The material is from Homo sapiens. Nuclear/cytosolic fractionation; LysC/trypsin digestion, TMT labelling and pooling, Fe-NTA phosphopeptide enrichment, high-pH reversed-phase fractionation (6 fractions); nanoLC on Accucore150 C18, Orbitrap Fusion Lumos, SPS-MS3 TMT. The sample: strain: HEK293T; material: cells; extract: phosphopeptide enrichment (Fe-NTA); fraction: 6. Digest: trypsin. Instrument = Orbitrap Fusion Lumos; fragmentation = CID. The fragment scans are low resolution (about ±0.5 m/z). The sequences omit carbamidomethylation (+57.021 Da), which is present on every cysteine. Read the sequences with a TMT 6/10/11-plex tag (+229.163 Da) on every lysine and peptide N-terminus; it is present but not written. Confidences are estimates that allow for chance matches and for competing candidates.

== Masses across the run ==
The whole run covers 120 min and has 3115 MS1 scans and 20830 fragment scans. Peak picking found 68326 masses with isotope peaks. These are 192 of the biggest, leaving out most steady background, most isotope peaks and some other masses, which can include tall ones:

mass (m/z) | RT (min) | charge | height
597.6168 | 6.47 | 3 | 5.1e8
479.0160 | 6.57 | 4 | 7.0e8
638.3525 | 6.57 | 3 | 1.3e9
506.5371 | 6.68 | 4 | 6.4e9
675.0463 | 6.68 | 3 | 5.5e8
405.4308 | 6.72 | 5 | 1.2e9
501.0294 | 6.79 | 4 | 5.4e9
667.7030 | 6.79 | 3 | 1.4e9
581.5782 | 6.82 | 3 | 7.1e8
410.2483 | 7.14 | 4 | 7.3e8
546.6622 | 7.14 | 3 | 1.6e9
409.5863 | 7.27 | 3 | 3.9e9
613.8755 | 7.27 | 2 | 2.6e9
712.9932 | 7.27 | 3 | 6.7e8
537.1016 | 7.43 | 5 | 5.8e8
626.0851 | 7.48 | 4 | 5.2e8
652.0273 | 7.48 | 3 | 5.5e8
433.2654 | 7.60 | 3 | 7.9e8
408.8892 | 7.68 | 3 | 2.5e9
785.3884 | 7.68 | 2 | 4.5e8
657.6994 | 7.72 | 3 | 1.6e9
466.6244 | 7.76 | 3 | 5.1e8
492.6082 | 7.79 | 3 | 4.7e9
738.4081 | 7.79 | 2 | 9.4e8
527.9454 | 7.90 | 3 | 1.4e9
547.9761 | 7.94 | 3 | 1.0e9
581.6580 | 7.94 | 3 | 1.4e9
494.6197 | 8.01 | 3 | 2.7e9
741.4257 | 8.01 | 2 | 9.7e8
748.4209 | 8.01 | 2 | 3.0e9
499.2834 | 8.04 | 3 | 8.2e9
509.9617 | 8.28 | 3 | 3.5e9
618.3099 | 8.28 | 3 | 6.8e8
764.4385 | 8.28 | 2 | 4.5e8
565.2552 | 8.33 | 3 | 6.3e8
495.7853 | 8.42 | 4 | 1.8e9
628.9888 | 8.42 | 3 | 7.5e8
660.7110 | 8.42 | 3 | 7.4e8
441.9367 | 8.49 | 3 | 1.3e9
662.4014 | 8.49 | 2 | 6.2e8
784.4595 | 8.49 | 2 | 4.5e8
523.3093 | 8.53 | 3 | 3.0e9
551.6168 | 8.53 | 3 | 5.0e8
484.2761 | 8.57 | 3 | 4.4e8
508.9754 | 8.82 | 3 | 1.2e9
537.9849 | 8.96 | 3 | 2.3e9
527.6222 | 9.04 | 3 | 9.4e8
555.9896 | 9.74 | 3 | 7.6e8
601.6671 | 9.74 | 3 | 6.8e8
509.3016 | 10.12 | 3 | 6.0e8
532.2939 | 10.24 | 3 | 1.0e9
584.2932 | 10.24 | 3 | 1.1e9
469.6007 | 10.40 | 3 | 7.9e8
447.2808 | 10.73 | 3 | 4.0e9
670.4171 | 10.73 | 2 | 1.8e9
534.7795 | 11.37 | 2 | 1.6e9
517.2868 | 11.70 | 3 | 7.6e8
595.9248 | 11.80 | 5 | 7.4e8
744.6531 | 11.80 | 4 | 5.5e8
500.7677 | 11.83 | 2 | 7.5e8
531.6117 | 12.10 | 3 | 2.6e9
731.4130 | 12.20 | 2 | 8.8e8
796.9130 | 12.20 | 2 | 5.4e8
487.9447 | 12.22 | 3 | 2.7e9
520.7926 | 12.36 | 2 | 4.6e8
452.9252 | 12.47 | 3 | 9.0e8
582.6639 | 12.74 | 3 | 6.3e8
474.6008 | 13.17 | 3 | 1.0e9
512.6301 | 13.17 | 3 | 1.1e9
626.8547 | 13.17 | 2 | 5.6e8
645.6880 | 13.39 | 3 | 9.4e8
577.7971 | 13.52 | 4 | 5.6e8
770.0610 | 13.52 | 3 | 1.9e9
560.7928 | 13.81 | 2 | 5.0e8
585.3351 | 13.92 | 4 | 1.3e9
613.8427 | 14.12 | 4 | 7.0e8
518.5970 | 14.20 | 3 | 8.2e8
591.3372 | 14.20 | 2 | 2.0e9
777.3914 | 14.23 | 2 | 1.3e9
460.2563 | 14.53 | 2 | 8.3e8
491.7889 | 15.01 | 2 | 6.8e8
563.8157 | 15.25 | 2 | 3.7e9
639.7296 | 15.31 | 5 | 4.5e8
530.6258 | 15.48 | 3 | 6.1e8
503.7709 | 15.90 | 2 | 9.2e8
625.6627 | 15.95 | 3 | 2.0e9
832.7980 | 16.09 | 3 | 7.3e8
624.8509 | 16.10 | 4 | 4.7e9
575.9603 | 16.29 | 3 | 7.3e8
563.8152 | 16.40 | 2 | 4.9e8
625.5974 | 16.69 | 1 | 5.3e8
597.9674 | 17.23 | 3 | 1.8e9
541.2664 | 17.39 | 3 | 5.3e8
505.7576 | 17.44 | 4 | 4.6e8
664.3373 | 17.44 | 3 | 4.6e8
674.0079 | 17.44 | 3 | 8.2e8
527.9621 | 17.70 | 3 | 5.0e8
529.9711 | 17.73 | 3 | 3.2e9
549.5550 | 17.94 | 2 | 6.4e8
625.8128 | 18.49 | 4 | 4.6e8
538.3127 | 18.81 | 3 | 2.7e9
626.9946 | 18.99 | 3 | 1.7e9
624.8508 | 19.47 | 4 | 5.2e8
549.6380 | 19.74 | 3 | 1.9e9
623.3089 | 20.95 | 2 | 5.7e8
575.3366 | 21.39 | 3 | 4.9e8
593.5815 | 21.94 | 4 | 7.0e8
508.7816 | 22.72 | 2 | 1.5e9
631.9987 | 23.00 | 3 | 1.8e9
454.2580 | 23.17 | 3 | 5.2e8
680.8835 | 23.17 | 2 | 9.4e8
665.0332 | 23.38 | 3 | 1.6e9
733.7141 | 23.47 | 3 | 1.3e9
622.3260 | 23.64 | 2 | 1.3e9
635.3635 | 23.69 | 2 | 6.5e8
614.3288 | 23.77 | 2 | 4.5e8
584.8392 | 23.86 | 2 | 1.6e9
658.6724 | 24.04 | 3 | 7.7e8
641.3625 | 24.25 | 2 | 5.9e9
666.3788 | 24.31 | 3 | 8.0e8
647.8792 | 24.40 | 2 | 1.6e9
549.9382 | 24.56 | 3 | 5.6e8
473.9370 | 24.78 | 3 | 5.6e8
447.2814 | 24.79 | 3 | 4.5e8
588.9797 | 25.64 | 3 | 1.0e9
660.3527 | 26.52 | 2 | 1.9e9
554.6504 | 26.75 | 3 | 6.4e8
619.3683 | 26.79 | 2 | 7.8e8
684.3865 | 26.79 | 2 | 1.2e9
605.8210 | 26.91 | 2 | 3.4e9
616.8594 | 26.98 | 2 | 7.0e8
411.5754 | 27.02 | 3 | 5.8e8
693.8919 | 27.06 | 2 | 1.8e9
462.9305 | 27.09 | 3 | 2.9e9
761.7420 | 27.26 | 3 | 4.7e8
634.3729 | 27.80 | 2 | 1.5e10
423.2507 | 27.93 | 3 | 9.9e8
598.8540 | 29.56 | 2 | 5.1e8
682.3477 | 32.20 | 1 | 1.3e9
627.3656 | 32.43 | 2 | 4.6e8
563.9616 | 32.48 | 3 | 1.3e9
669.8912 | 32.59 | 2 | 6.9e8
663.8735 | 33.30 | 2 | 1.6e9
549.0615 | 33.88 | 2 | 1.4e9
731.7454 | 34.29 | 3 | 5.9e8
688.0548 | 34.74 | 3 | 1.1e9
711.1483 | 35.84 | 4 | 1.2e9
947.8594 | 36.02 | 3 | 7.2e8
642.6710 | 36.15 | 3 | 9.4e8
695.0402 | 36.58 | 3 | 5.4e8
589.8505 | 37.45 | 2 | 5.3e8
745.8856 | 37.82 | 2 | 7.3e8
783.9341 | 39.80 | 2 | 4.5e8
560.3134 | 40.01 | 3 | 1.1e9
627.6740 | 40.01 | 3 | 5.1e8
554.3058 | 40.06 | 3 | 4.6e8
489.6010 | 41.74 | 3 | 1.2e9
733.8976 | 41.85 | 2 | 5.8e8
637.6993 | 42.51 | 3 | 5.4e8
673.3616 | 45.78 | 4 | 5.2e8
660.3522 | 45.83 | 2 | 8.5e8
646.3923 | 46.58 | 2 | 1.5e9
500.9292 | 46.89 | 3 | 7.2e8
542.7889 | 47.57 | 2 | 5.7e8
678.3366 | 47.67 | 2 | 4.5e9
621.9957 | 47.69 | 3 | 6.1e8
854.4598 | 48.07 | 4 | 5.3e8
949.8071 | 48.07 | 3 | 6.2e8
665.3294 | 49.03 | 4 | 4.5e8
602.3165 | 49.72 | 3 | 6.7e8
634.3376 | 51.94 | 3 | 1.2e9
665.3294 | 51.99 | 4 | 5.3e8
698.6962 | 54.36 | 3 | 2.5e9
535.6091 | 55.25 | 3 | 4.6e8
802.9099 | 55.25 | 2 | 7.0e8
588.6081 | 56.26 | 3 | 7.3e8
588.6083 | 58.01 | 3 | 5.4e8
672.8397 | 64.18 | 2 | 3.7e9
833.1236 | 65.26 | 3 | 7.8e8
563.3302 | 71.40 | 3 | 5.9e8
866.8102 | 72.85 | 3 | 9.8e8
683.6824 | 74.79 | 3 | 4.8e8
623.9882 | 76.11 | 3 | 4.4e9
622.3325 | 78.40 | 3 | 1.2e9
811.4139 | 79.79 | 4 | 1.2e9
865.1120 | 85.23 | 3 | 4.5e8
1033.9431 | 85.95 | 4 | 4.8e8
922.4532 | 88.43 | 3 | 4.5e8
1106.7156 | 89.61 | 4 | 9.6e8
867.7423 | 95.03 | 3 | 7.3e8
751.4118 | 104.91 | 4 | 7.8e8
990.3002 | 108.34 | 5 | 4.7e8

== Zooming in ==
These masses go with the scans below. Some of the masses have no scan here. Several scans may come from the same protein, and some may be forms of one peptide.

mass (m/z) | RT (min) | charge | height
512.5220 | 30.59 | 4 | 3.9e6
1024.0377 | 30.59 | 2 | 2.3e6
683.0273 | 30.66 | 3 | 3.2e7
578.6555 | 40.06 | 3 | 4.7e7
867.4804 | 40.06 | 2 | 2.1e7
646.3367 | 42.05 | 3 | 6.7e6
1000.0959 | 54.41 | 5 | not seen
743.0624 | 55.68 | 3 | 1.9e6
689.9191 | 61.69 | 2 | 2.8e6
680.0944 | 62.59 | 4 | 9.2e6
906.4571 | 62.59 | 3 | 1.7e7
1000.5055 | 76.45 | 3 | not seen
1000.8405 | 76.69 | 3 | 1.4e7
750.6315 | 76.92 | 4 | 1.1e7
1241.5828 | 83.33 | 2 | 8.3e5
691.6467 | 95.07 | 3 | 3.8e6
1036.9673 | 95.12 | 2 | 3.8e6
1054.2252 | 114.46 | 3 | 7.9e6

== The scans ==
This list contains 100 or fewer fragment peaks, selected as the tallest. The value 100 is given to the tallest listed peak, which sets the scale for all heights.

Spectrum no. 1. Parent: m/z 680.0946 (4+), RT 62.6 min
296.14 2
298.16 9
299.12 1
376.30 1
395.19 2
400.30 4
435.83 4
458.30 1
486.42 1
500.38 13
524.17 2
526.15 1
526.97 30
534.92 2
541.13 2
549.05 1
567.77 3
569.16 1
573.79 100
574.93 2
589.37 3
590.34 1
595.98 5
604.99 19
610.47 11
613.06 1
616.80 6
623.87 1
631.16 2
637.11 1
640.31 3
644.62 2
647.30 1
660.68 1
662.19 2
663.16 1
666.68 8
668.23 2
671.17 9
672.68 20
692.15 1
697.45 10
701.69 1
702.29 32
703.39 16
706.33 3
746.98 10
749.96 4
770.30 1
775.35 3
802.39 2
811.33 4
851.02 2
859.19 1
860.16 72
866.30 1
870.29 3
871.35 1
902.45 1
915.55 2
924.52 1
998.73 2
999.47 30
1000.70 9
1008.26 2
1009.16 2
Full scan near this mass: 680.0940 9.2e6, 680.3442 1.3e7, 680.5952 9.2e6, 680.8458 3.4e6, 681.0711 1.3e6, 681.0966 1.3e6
Hits:
1. NTSGLPAEPESVSS[+79.9663]PPTLHMK (prob. 0.95)
Protein: MAX gene-associated protein (MGA, Q8IWI9)
What each peak is: 400.30 -> b6²⁺, 500.38 -> b8²⁺, 526.97 -> y7²⁺, 573.79 -> y13³⁺, 589.37 -> b4, 590.34 -> b4 M+1, 610.47 -> y8²⁺, 616.80 -> y14³⁺, 666.68 -> y16-H2O³⁺, 672.68 -> y16³⁺, 697.45 -> b12-H2O²⁺, 702.29 -> b5, 706.33 -> b12²⁺, 746.98 -> y11²⁺, 749.96 -> b13²⁺, 860.16 -> y13²⁺, 870.29 -> b7, 871.35 -> b7 M+1, 999.47 -> b8

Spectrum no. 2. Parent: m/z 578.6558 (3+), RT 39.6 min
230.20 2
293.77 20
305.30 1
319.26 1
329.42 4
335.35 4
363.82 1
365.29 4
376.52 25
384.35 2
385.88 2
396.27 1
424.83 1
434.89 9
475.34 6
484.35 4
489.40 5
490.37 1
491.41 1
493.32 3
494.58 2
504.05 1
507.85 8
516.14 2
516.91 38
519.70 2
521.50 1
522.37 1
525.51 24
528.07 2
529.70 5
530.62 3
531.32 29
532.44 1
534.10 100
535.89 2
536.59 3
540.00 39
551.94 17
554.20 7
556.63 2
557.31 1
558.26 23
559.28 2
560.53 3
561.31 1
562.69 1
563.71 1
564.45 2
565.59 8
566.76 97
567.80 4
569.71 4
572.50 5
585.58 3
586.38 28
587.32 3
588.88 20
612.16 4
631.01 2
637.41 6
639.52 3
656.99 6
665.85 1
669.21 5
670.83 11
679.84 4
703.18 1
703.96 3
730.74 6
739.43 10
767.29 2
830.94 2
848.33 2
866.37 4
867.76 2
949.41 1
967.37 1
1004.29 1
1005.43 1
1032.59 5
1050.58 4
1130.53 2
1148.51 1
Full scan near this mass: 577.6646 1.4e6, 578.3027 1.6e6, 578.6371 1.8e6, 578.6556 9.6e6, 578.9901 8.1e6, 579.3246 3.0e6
Hits:
1. GIGTPPNTT[+79.9663]PIK (prob. 0.99)
Protein: Histone-lysine N-methyltransferase NSD2 (NSD2, O96028)
What each peak is: 293.77 -> y3²⁺, 335.35 -> y4-H3PO4²⁺, 376.52 -> b6²⁺ or y1, 384.35 -> y4²⁺, 434.89 -> y5²⁺, 475.34 -> b8-H2O²⁺, 484.35 -> b8²⁺, 489.40 -> y2, 490.37 -> y2 M+1, 531.32 -> y7-H2O²⁺, 540.00 -> y8-H3PO4²⁺ or y7²⁺, 558.26 -> b4, 559.28 -> b4 M+1, 586.38 -> y3, 587.32 -> y3 M+1, 588.88 -> y8²⁺, 637.41 -> b5-H2O, 639.52 -> y9²⁺, 670.83 -> b11-H2O²⁺, 679.84 -> b11²⁺, 866.37 -> b7, 1050.58 -> b9-H3PO4

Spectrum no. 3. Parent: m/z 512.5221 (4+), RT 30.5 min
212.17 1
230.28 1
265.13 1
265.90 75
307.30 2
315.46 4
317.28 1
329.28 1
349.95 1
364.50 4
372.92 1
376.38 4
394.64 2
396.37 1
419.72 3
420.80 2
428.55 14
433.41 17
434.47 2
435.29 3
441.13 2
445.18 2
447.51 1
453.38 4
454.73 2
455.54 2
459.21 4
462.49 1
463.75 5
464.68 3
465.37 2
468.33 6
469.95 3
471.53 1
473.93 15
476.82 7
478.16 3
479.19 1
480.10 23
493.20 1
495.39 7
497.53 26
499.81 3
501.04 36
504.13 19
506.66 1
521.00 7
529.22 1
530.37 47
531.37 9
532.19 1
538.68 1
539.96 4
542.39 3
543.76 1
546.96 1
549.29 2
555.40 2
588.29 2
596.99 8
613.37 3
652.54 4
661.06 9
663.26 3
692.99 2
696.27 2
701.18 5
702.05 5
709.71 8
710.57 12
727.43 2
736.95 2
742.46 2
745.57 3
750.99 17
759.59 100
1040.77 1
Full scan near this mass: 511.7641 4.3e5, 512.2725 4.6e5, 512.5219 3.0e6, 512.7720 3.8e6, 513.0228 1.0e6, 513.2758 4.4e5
Hits:
1. VVNANQNAS[+79.9663]PNVPGK (prob. 0.99)
Protein: MAX gene-associated protein (MGA, Q8IWI9)
What each peak is: 265.90 -> y3²⁺, 315.46 -> y4²⁺, 376.38 -> y1, 428.55 -> b2 or b6²⁺, 433.41 -> y2, 434.47 -> y2 M+1, 504.13 -> y7²⁺, 521.00 -> b8²⁺, 530.37 -> y3, 531.37 -> y3 M+1, 539.96 -> y8²⁺, 542.39 -> b3, 596.99 -> y9²⁺, 613.37 -> b4, 661.06 -> y10²⁺ or b11-H3PO4²⁺, 710.57 -> b12-H3PO4²⁺ or b5-NH3, 727.43 -> b5, 759.59 -> b12²⁺

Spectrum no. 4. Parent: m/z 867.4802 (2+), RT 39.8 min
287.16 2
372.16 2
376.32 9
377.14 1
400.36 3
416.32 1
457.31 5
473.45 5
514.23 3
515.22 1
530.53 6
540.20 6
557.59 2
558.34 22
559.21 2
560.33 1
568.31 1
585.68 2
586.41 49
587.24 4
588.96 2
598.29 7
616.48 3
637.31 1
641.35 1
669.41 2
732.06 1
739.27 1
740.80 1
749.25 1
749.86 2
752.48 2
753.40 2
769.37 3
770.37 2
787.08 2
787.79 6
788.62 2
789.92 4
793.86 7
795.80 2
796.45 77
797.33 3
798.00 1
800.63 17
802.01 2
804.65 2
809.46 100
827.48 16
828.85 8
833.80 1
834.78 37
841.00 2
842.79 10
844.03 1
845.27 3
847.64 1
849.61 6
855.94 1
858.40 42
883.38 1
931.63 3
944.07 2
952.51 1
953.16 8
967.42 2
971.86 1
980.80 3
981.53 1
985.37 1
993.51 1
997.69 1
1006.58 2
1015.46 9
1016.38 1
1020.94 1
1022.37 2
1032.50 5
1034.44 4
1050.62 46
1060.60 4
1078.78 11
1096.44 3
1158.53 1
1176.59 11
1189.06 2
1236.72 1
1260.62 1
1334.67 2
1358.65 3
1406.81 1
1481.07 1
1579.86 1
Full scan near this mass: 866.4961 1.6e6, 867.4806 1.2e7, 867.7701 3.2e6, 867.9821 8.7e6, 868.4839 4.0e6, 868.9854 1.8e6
Hits:
1. GIGTPPNTT[+79.9663]PIK (prob. 0.98)
Protein: Histone-lysine N-methyltransferase NSD2 (NSD2, O96028)
What each peak is: 376.32 -> y1, 377.14 -> y1 M+1, 400.36 -> b2, 457.31 -> b3, 558.34 -> b4, 559.21 -> b4 M+1, 586.41 -> y3, 587.24 -> y3 M+1, 669.41 -> y4-H3PO4, 849.61 -> b7-NH3, 858.40 -> parent-H2O²⁺, 967.42 -> b8, 1050.62 -> b9-H3PO4, 1078.78 -> y8-H3PO4, 1176.59 -> y8, 1236.72 -> y10-H3PO4, 1358.65 -> b11

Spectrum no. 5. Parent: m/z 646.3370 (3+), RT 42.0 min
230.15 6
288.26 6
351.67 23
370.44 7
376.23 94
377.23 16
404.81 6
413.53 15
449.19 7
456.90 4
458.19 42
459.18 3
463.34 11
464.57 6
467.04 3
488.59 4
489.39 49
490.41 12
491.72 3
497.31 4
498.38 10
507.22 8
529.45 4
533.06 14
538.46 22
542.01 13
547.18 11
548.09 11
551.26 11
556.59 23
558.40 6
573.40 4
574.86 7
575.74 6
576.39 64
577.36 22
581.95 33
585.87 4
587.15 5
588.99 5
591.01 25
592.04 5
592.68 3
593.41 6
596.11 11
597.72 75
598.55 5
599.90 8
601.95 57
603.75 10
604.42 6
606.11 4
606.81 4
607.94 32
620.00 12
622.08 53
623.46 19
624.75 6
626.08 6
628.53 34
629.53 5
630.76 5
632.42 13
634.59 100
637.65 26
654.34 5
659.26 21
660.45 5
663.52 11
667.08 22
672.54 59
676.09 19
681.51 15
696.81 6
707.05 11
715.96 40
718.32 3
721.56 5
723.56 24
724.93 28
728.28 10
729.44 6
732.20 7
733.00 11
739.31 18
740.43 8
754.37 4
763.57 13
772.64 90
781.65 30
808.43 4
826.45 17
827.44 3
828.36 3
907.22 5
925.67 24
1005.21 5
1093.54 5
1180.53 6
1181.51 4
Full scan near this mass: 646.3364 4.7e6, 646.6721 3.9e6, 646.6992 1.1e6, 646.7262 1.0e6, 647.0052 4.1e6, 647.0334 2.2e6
Hits:
1. QSTISPS[+79.9663]TSYSLK (prob. 0.75)
2. QSTIS[+79.9663]PSTSYSLK (prob. 0.20)
3. QSTISPST[+79.9663]SYSLK (prob. 0.05)
Protein: MAX gene-associated protein (MGA, Q8IWI9)
What each peak is (top candidate): 376.23 -> y1, 377.23 -> y1 M+1, 456.90 -> b7-H3PO4²⁺, 489.39 -> y2, 490.41 -> y2 M+1, 507.22 -> b8-H3PO4²⁺, 548.09 -> y7²⁺, 551.26 -> b9-H3PO4²⁺, 556.59 -> b8²⁺, 558.40 -> y3-H2O, 576.39 -> y3, 577.36 -> y3 M+1, 591.01 -> y9-H3PO4²⁺ or b9-H2O²⁺, 596.11 -> y8²⁺, 599.90 -> b9²⁺, 632.42 -> b10-H3PO4²⁺, 659.26 -> b4, 660.45 -> b4 M+1, 672.54 -> b10-H2O²⁺, 676.09 -> b11-H3PO4²⁺, 681.51 -> b10²⁺, 715.96 -> b11-H2O²⁺, 724.93 -> b11²⁺, 739.31 -> y4, 740.43 -> y4 M+1, 772.64 -> b12-H2O²⁺, 781.65 -> b12²⁺, 808.43 -> y5-H2O, 826.45 -> y5, 827.44 -> y5 M+1

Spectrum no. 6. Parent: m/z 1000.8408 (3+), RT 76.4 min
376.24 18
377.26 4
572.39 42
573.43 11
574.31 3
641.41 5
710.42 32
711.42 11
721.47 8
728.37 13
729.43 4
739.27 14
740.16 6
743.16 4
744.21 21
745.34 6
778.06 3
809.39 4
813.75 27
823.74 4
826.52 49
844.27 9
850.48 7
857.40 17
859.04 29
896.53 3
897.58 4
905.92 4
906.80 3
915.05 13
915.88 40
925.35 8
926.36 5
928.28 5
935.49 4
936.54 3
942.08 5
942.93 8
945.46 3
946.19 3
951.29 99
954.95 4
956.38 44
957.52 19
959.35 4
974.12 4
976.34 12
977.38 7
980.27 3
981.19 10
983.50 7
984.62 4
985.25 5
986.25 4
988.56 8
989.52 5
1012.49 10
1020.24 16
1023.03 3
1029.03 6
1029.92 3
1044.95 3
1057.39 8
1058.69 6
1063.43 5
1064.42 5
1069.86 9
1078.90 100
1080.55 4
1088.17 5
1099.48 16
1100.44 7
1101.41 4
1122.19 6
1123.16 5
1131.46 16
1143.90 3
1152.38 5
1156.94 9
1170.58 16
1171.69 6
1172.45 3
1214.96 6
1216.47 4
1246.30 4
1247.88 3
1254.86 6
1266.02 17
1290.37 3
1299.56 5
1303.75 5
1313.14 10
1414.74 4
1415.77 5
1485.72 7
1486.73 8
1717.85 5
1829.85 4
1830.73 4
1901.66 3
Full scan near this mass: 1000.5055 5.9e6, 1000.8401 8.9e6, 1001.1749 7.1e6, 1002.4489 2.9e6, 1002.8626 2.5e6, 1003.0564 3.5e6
Hits:
1. TDQGILVTN[+0.9840]QDACALASSVSS[+79.9663]PVK (prob. 0.65)
2. TDQGILVTNQ[+0.9840]DACALASSVSS[+79.9663]PVK (prob. 0.20)
3. TDQGILVTNQDACALASSVSS[+79.9663]PVK as its M+1 isotope (prob. 0.05)
Protein: MAX gene-associated protein (MGA, Q8IWI9)
What each peak is (top candidate): 376.24 -> y1, 377.26 -> y1 M+1, 572.39 -> y3, 573.43 -> y3 M+1, 641.41 -> y4-H3PO4, 728.37 -> y5-H3PO4, 729.43 -> y5-H3PO4 M+1, 739.27 -> y4, 740.16 -> y4 M+1, 809.39 -> y5-NH3, 826.52 -> y5, 857.40 -> b6, 915.05 -> y15²⁺, 915.88 -> b15²⁺, 925.35 -> y6, 926.36 -> y6 M+1, 951.29 -> b16²⁺, 956.38 -> b7, 957.52 -> b7 M+1, 974.12 -> y17-H3PO4²⁺, 1012.49 -> y7, 1023.03 -> y17²⁺, 1078.90 -> b19-H2O²⁺, 1088.17 -> b19²⁺, 1099.48 -> y8, 1100.44 -> y8 M+1, 1131.46 -> b20²⁺, 1170.58 -> y9, 1171.69 -> y9 M+1, 1313.14 -> b23²⁺, 1415.77 -> b11, 1486.73 -> b12, 1717.85 -> b14

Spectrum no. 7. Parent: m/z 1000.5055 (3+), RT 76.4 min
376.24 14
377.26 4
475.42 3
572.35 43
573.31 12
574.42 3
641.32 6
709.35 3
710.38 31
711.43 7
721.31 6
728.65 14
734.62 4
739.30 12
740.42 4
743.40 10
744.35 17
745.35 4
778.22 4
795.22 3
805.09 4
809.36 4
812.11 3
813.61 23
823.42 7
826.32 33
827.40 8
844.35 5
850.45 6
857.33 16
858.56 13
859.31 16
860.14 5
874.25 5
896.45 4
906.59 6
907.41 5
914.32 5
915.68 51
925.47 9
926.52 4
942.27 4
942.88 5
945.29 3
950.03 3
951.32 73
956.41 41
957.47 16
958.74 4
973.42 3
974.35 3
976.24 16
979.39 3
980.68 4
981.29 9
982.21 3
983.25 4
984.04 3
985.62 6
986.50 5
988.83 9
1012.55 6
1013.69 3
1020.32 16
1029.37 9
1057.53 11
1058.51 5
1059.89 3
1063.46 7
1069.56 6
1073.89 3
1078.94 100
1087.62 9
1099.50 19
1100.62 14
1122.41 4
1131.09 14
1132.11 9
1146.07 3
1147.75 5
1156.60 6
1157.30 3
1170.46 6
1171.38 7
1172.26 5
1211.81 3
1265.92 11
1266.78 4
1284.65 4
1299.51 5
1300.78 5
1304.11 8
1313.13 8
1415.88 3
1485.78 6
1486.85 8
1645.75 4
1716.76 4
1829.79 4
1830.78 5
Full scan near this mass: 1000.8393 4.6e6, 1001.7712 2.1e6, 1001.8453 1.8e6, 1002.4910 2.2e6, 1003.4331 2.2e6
Hits:
1. TDQGILVTNQDACALASSVSS[+79.9663]PVK (prob. 0.99)
Protein: MAX gene-associated protein (MGA, Q8IWI9)
What each peak is: 376.24 -> y1, 377.26 -> y1 M+1, 475.42 -> y2, 572.35 -> y3, 573.31 -> y3 M+1, 641.32 -> y4-H3PO4, 721.31 -> y4-H2O, 739.30 -> y4, 740.42 -> y4 M+1, 743.40 -> b12²⁺, 744.35 -> b5, 745.35 -> b5 M+1, 809.36 -> y5-NH3, 823.42 -> b13²⁺, 826.32 -> y5, 857.33 -> b6, 859.31 -> b14²⁺, 915.68 -> b15²⁺, 925.47 -> y6, 926.52 -> y6 M+1, 951.32 -> b16²⁺, 956.41 -> b7, 957.47 -> b7 M+1, 973.42 -> y17-H3PO4²⁺, 1012.55 -> y7, 1013.69 -> y7 M+1, 1057.53 -> b8, 1058.51 -> b8 M+1, 1078.94 -> b19-H2O²⁺, 1087.62 -> b19²⁺, 1099.50 -> y8, 1100.62 -> y8 M+1, 1131.09 -> b20²⁺, 1170.46 -> y9, 1304.11 -> b23-H2O²⁺ or b23-NH3²⁺, 1485.78 -> b12, 1645.75 -> b13, 1716.76 -> b14, 1829.79 -> b15, 1830.78 -> b15 M+1

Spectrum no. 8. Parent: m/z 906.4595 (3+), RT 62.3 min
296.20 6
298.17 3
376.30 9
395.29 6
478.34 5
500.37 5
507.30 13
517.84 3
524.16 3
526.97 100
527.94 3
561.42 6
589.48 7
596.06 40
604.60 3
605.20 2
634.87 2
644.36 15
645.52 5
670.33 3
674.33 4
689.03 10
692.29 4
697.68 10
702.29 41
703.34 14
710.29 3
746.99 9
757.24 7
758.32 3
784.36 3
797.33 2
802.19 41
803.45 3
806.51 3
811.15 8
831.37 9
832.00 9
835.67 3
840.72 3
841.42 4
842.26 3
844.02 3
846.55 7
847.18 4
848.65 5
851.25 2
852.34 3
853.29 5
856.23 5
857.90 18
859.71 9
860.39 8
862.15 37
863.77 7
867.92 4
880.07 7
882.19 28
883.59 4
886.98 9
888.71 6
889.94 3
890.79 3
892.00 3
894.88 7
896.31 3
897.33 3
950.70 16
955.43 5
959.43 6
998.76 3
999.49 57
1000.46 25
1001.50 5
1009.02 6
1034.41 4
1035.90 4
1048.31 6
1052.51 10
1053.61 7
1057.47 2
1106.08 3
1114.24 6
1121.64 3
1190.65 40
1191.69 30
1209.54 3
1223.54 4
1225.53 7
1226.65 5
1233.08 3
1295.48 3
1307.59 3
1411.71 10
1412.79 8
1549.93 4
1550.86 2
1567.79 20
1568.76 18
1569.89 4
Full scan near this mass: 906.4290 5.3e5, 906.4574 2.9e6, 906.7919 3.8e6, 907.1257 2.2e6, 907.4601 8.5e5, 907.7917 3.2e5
Same neutral mass as scan 1, in a different charge state and at about the same time. The peaks in common include that scan's b5, b8, y7²⁺, y11²⁺ and y13²⁺.
Hits:
1. NTSGLPAEPESVSS[+79.9663]PPTLHMK (prob. 0.90)
2. NTSGLPAEPESVS[+79.9663]SPPTLHMK (prob. 0.10)
Protein: MAX gene-associated protein (MGA, Q8IWI9)
What each peak is (top candidate): 376.30 -> y1, 507.30 -> y2, 526.97 -> y7²⁺, 644.36 -> y3, 645.52 -> y3 M+1, 702.29 -> b5, 746.99 -> y11²⁺, 784.36 -> b14-H3PO4²⁺, 841.42 -> y5-NH3, 859.71 -> y13²⁺, 882.19 -> b15²⁺, 999.49 -> b8, 1000.46 -> b8 M+1, 1052.51 -> y7, 1053.61 -> y7 M+1, 1106.08 -> b19²⁺, 1121.64 -> y8-H3PO4, 1225.53 -> b10, 1226.65 -> b10 M+1, 1411.71 -> b12, 1412.79 -> b12 M+1, 1567.79 -> b14-H3PO4, 1568.76 -> b14-H3PO4 M+1

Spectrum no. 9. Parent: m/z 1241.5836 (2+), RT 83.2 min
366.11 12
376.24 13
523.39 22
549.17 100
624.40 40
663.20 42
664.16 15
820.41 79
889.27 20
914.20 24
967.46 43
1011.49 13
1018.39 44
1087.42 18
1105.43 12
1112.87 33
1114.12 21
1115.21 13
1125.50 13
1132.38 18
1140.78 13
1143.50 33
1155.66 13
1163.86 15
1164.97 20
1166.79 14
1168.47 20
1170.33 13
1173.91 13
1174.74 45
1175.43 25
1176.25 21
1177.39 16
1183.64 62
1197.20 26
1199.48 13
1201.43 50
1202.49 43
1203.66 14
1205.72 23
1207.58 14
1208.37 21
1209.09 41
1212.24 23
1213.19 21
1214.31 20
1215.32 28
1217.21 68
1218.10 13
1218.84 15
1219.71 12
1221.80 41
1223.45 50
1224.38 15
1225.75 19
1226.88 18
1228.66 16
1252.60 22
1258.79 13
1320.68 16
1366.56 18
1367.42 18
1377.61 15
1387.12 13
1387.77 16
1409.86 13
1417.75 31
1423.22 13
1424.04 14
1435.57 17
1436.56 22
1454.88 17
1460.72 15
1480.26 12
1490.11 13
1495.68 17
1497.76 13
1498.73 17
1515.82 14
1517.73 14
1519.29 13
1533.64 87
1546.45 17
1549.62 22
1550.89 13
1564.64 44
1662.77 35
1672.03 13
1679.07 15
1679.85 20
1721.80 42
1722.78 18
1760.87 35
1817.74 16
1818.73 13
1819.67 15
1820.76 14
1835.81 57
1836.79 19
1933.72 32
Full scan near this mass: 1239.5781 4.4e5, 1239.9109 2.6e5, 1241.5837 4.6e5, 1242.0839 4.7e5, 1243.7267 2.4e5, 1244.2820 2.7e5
Hits:
1. GFDNPEENS[+79.9663]SEFPVTFK (prob. 0.70)
2. GFDNPEENSS[+79.9663]EFPVTFK (prob. 0.30)
Protein: MAX gene-associated protein (MGA, Q8IWI9)
What each peak is (top candidate): 376.24 -> y1, 523.39 -> y2, 549.17 -> b3, 624.40 -> y3, 663.20 -> b4, 664.16 -> b4 M+1, 820.41 -> y5, 889.27 -> b6, 967.46 -> y6, 1018.39 -> b7, 1132.38 -> b8, 1183.64 -> y8, 1201.43 -> b9-H3PO4, 1202.49 -> b9-H3PO4 M+1, 1252.60 -> y9-H3PO4, 1366.56 -> y10-H3PO4, 1367.42 -> y10-H3PO4 M+1, 1495.68 -> y11-H3PO4, 1564.64 -> b12-H3PO4, 1721.80 -> y13-H3PO4, 1835.81 -> y14-H3PO4, 1836.79 -> y14-H3PO4 M+1, 1933.72 -> y14

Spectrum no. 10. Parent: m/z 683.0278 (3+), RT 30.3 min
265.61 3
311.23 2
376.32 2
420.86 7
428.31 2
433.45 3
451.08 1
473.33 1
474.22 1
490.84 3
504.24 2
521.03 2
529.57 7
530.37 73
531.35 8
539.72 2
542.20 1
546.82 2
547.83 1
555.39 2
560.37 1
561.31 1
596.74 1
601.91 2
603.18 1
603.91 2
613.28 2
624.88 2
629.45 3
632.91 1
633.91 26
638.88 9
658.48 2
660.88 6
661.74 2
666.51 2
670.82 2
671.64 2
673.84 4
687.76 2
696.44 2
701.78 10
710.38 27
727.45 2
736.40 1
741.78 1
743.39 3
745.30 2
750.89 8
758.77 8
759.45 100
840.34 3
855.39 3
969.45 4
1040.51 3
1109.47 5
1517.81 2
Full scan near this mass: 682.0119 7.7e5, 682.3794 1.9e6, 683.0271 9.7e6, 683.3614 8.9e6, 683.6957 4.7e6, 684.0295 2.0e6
The same neutral mass as scan 3, in a different charge state and at about the same time. The peaks in common include scan 3's b8²⁺, b12²⁺, y1, y2, y3 and y3²⁺.
Hits:
1. VVNANQNAS[+79.9663]PNVPGK (prob. 0.99)
Protein: MAX gene-associated protein (MGA, Q8IWI9)
What each peak is: 265.61 -> y3²⁺, 376.32 -> y1, 420.86 -> y6²⁺, 428.31 -> b2, 433.45 -> y2, 490.84 -> y8-H3PO4²⁺, 521.03 -> b8²⁺, 530.37 -> y3, 531.35 -> y3 M+1, 555.39 -> b9-H3PO4²⁺, 629.45 -> y4, 743.39 -> y5, 758.77 -> b13-H3PO4²⁺, 759.45 -> b12²⁺, 840.34 -> y6, 855.39 -> b6, 969.45 -> b7, 1040.51 -> b8, 1109.47 -> b9-H3PO4

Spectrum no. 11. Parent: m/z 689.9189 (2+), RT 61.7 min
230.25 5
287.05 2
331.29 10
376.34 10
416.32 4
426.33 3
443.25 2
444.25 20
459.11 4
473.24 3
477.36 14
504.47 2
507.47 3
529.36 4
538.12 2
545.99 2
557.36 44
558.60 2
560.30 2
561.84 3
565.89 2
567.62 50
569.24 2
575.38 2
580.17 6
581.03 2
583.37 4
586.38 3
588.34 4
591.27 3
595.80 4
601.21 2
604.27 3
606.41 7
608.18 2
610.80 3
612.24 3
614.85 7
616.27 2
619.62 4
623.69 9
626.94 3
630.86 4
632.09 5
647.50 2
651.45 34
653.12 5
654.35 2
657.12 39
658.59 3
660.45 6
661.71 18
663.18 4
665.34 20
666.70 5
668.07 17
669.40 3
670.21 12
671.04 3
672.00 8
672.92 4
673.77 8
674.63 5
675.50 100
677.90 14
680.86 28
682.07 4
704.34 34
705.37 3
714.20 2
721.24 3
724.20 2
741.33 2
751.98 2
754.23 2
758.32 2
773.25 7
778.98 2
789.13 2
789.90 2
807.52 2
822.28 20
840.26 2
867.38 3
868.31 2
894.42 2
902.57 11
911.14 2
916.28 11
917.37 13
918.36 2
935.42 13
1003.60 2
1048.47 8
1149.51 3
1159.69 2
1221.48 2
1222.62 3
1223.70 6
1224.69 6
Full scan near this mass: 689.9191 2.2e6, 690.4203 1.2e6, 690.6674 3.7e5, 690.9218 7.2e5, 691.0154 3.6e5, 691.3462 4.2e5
Hits:
1. TLLM[+15.9949]DALK (prob. 0.55)
2. other (prob. 0.45)
Protein: RNA N(6)-adenosine-methyltransferase METTL16 (METTL16, Q86W50), if the peptide is right
What each peak is: 331.29 -> b1, 376.34 -> y1, 416.32 -> a2, 426.33 -> b2-H2O, 444.25 -> b2, 529.36 -> a3, 557.36 -> b3, 560.30 -> y3, 675.50 -> y4, 680.86 -> parent-H2O²⁺, 704.34 -> b4, 705.37 -> b4 M+1, 822.28 -> y5, 917.37 -> y6-H2O, 918.36 -> y6-H2O M+1, 935.42 -> y6, 1003.60 -> b7, 1048.47 -> y7

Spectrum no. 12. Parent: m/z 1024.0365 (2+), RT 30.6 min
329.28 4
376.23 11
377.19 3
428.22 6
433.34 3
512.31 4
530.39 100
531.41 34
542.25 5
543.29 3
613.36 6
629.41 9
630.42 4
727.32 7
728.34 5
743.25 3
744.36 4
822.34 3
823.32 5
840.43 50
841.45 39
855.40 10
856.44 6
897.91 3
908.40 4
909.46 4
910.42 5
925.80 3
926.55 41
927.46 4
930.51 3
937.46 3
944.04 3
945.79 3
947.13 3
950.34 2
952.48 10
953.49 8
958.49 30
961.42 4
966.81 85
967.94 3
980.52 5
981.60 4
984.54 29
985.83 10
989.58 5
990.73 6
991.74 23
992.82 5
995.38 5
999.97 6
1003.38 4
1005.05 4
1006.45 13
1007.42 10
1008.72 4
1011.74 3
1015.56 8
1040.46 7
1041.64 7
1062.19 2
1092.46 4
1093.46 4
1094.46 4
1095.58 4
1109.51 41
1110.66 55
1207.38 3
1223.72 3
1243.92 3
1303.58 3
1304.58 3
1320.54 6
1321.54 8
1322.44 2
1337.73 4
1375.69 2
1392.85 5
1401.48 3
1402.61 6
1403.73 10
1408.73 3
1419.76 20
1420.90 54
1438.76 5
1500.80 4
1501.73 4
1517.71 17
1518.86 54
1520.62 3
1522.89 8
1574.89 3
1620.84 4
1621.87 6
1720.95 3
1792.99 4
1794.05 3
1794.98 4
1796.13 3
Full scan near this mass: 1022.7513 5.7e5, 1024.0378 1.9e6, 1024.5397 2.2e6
Same neutral mass as scan 3, at another charge and at about the same time. Recurring here: scan 3's b3, b4, b5, y1, y2 and y3.
Hits:
1. VVNANQNAS[+79.9663]PNVPGK (prob. 0.99)
Protein: MAX gene-associated protein (MGA, Q8IWI9)
What each peak is: 329.28 -> b1, 376.23 -> y1, 377.19 -> y1 M+1, 428.22 -> b2, 433.34 -> y2, 512.31 -> y3-H2O, 530.39 -> y3, 531.41 -> y3 M+1, 542.25 -> b3, 613.36 -> b4, 629.41 -> y4, 630.42 -> y4 M+1, 727.32 -> b5, 840.43 -> y6, 855.40 -> b6, 856.44 -> b6 M+1, 952.48 -> b7-NH3, 953.49 -> b7-NH3 M+1, 980.52 -> y8-H3PO4, 989.58 -> y7-H2O, 1040.46 -> b8, 1109.51 -> b9-H3PO4, 1303.58 -> y10-NH3, 1304.58 -> b10, 1419.76 -> b12-H3PO4, 1500.80 -> b12-NH3, 1501.73 -> b12-NH3 M+1, 1517.71 -> b12, 1620.84 -> y14-H3PO4

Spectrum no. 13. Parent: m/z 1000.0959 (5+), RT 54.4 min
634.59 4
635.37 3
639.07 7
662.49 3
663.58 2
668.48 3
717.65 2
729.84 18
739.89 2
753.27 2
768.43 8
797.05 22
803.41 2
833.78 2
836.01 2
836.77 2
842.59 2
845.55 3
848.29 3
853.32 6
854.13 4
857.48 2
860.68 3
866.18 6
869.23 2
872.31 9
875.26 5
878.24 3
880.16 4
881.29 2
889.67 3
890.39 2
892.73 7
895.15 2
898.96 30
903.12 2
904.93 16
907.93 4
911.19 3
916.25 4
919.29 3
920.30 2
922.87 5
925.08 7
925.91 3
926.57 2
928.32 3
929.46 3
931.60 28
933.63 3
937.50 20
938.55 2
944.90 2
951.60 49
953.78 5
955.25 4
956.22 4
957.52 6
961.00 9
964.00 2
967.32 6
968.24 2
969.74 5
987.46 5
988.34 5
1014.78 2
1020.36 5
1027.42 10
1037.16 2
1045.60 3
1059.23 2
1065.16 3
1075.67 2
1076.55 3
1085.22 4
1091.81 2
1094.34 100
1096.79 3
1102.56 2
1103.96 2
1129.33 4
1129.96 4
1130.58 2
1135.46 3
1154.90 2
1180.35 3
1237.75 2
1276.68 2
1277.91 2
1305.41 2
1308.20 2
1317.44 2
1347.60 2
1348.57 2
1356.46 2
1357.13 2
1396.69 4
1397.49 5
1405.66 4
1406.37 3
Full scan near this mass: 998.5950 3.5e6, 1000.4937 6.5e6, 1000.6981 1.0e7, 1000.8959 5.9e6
Hits:
1. KTS[+79.9663]IKS[+79.9663]HMSGS[+79.9663]PGPGGSNTAPSTPVIGGSDKPGMEEK (prob. 0.20)
2. KTSIKS[+79.9663]HMS[+79.9663]GS[+79.9663]PGPGGSNTAPSTPVIGGSDKPGMEEK (prob. 0.15)
3. KTS[+79.9663]IKSHMS[+79.9663]GS[+79.9663]PGPGGSNTAPSTPVIGGSDKPGMEEK (prob. 0.15)
4. KTSIKSHMS[+79.9663]GS[+79.9663]PGPGGS[+79.9663]NTAPSTPVIGGSDKPGMEEK (prob. 0.05)
5. other (prob. 0.45)
Protein: Extended synaptotagmin-2 (ESYT2, A0FGR8), if the peptide is right
What each peak is (top candidate): 768.43 -> y10²⁺, 797.05 -> y11²⁺, 904.93 -> b20-H3PO4³⁺, 931.60 -> b20-H2O³⁺, 951.60 -> y14²⁺ or b4-NH3, 1094.34 -> y17²⁺

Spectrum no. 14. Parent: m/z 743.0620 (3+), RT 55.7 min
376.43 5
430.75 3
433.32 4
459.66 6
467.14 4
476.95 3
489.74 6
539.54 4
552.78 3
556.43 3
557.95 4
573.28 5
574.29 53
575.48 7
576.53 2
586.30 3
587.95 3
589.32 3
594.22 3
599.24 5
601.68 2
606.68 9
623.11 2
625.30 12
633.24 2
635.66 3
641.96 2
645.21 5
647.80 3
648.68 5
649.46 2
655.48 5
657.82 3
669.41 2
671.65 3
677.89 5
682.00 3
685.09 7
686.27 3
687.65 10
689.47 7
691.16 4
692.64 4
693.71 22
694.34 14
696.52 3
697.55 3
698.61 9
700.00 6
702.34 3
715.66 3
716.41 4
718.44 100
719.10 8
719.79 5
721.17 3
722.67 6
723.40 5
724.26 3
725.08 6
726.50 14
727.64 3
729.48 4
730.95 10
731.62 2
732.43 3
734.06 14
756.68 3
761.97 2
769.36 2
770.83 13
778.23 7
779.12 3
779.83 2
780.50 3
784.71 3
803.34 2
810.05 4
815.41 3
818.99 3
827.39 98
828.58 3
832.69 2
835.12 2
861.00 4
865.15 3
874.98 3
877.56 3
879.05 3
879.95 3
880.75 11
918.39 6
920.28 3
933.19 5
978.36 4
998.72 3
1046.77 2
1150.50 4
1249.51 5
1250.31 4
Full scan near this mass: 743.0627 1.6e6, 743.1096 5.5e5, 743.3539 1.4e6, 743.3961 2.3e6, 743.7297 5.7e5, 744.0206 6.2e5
Hits:
1. SSNAPTS[+79.9663]PVVYQLPTK (prob. 0.95)
2. SSNAPT[+79.9663]SPVVYQLPTK (prob. 0.05)
Protein: MAX gene-associated protein (MGA, Q8IWI9)
What each peak is (top candidate): 574.29 -> y3, 575.48 -> y3 M+1, 589.32 -> b4, 625.30 -> b10²⁺, 687.65 -> y4, 827.39 -> b13²⁺, 1150.50 -> b9, 1249.51 -> b10

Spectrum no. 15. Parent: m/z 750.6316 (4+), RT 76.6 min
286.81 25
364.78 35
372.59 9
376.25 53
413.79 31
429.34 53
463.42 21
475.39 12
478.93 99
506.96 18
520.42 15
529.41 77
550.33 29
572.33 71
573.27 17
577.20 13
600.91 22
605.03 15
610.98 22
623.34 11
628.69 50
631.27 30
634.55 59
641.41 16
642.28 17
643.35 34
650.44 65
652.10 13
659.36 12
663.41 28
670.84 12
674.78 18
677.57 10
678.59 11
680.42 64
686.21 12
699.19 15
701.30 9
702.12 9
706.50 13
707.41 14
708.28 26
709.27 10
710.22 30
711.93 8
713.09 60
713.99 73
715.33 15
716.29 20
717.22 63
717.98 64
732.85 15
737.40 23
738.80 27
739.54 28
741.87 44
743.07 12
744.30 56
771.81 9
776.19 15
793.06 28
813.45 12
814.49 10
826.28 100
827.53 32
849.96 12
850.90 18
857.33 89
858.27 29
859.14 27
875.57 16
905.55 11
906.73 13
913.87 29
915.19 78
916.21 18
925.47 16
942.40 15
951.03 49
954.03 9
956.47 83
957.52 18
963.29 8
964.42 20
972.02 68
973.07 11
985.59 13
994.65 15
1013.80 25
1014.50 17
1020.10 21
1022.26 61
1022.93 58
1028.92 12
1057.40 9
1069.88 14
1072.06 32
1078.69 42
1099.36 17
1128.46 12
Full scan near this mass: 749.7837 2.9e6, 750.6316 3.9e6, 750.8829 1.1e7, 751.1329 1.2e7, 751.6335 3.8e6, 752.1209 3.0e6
The same neutral mass as scan 7, at another charge and at about the same time. The peaks in common include scan 7's b6, b7, b16²⁺, y1, y2, y3, y5 and y6.
Hits:
1. TDQGILVTNQDACALASSVSS[+79.9663]PVK (prob. 0.80)
2. TDQGILVTNQDACALASSVS[+79.9663]SPVK (prob. 0.15)
Protein: MAX gene-associated protein (MGA, Q8IWI9)
What each peak is (top candidate): 376.25 -> y1, 413.79 -> y5²⁺, 475.39 -> y2, 572.33 -> y3, 573.27 -> y3 M+1, 631.27 -> b4, 716.29 -> a5, 744.30 -> b5, 826.28 -> y5, 827.53 -> y6-H3PO4, 850.90 -> y14²⁺, 857.33 -> b6, 858.27 -> b6 M+1, 915.19 -> y15²⁺ or b15²⁺, 925.47 -> y6, 951.03 -> b16²⁺, 956.47 -> b7, 957.52 -> b7 M+1, 972.02 -> y16²⁺, 994.65 -> b17²⁺, 1022.26 -> y17²⁺, 1072.06 -> y18²⁺, 1128.46 -> y19²⁺

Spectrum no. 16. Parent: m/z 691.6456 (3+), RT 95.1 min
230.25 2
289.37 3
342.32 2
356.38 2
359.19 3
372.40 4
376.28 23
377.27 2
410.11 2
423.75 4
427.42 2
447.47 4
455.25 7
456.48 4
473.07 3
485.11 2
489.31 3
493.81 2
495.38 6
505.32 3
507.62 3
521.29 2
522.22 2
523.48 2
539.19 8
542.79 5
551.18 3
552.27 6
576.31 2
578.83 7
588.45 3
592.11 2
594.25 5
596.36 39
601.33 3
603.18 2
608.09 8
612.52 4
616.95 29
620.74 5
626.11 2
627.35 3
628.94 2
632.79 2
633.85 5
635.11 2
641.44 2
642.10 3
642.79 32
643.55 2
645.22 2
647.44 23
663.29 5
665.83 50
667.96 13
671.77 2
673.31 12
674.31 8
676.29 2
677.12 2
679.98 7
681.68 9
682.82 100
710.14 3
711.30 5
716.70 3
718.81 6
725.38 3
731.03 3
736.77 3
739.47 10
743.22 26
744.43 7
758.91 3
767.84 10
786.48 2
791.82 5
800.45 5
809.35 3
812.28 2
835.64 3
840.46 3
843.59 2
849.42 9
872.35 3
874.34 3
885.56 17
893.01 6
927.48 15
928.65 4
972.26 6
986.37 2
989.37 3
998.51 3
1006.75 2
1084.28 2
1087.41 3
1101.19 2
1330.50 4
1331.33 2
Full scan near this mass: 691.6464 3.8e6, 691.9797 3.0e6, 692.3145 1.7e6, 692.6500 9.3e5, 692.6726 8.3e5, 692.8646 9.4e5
Hits:
1. LIS[+79.9663]WYDNEFGYSNR (prob. 0.99)
Protein: Glyceraldehyde-3-phosphate dehydrogenase (GAPDH, P04406)
What each peak is: 359.19 -> y3-NH3, 376.28 -> y3, 377.27 -> y3 M+1, 493.81 -> y8²⁺, 521.29 -> y4-H2O, 539.19 -> y4, 552.27 -> b7-H3PO4²⁺, 596.36 -> y5, 616.95 -> b8-H3PO4²⁺, 665.83 -> b8²⁺, 718.81 -> b10-H3PO4²⁺, 725.38 -> y6-H2O, 739.47 -> b9²⁺, 743.22 -> y6, 767.84 -> b10²⁺, 849.42 -> b11²⁺, 872.35 -> y7, 986.37 -> y8, 1087.41 -> b6, 1330.50 -> b8, 1331.33 -> b8 M+1

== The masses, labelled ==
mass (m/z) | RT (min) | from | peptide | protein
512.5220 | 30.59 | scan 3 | VVNANQNAS[+79.9663]PNVPGK | MGA
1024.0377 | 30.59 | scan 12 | VVNANQNAS[+79.9663]PNVPGK | MGA
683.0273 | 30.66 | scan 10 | VVNANQNAS[+79.9663]PNVPGK | MGA
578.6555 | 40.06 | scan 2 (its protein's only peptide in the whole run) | GIGTPPNTT[+79.9663]PIK | NSD2 (rests on one peptide)
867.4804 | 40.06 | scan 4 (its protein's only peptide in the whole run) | GIGTPPNTT[+79.9663]PIK | NSD2 (rests on one peptide)
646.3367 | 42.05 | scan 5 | QSTISPS[+79.9663]TSYSLK (site uncertain) | MGA
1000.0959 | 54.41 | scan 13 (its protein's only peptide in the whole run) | KTS[+79.9663]IKS[+79.9663]HMSGS[+79.9663]PGPGGSNTAPSTPVIGGSDKPGMEEK (only a guess) | ESYT2, if the peptide is right (rests on one peptide)
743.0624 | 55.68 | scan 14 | SSNAPTS[+79.9663]PVVYQLPTK (site uncertain) | MGA
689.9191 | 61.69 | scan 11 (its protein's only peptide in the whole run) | TLLM[+15.9949]DALK (uncertain) | METTL16, if the peptide is right (rests on one peptide)
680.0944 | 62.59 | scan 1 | NTSGLPAEPESVSS[+79.9663]PPTLHMK | MGA
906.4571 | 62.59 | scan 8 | NTSGLPAEPESVSS[+79.9663]PPTLHMK (site uncertain) | MGA
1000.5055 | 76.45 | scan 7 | TDQGILVTNQDACALASSVSS[+79.9663]PVK | MGA
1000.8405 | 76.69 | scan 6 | TDQGILVTN[+0.9840]QDACALASSVSS[+79.9663]PVK (uncertain) | MGA
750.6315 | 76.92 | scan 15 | TDQGILVTNQDACALASSVSS[+79.9663]PVK (site uncertain) | MGA
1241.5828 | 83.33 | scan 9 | GFDNPEENS[+79.9663]SEFPVTFK (site uncertain) | MGA
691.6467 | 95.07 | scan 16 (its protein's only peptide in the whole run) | LIS[+79.9663]WYDNEFGYSNR | GAPDH (rests on one peptide)
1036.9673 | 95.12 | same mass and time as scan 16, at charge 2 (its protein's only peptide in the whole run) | LIS[+79.9663]WYDNEFGYSNR | GAPDH (rests on one peptide)
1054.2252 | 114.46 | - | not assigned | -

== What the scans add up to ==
- Scans 1, 3, 5, 6, 7, 8, 9, 10, 12, 14 and 15: 6 peptides of MAX gene-associated protein (MGA, Q8IWI9). These scans cover residues 36-59, 599-613, 845-860, 875-887, 2119-2135 and 2950-2970 of its 3065 residues.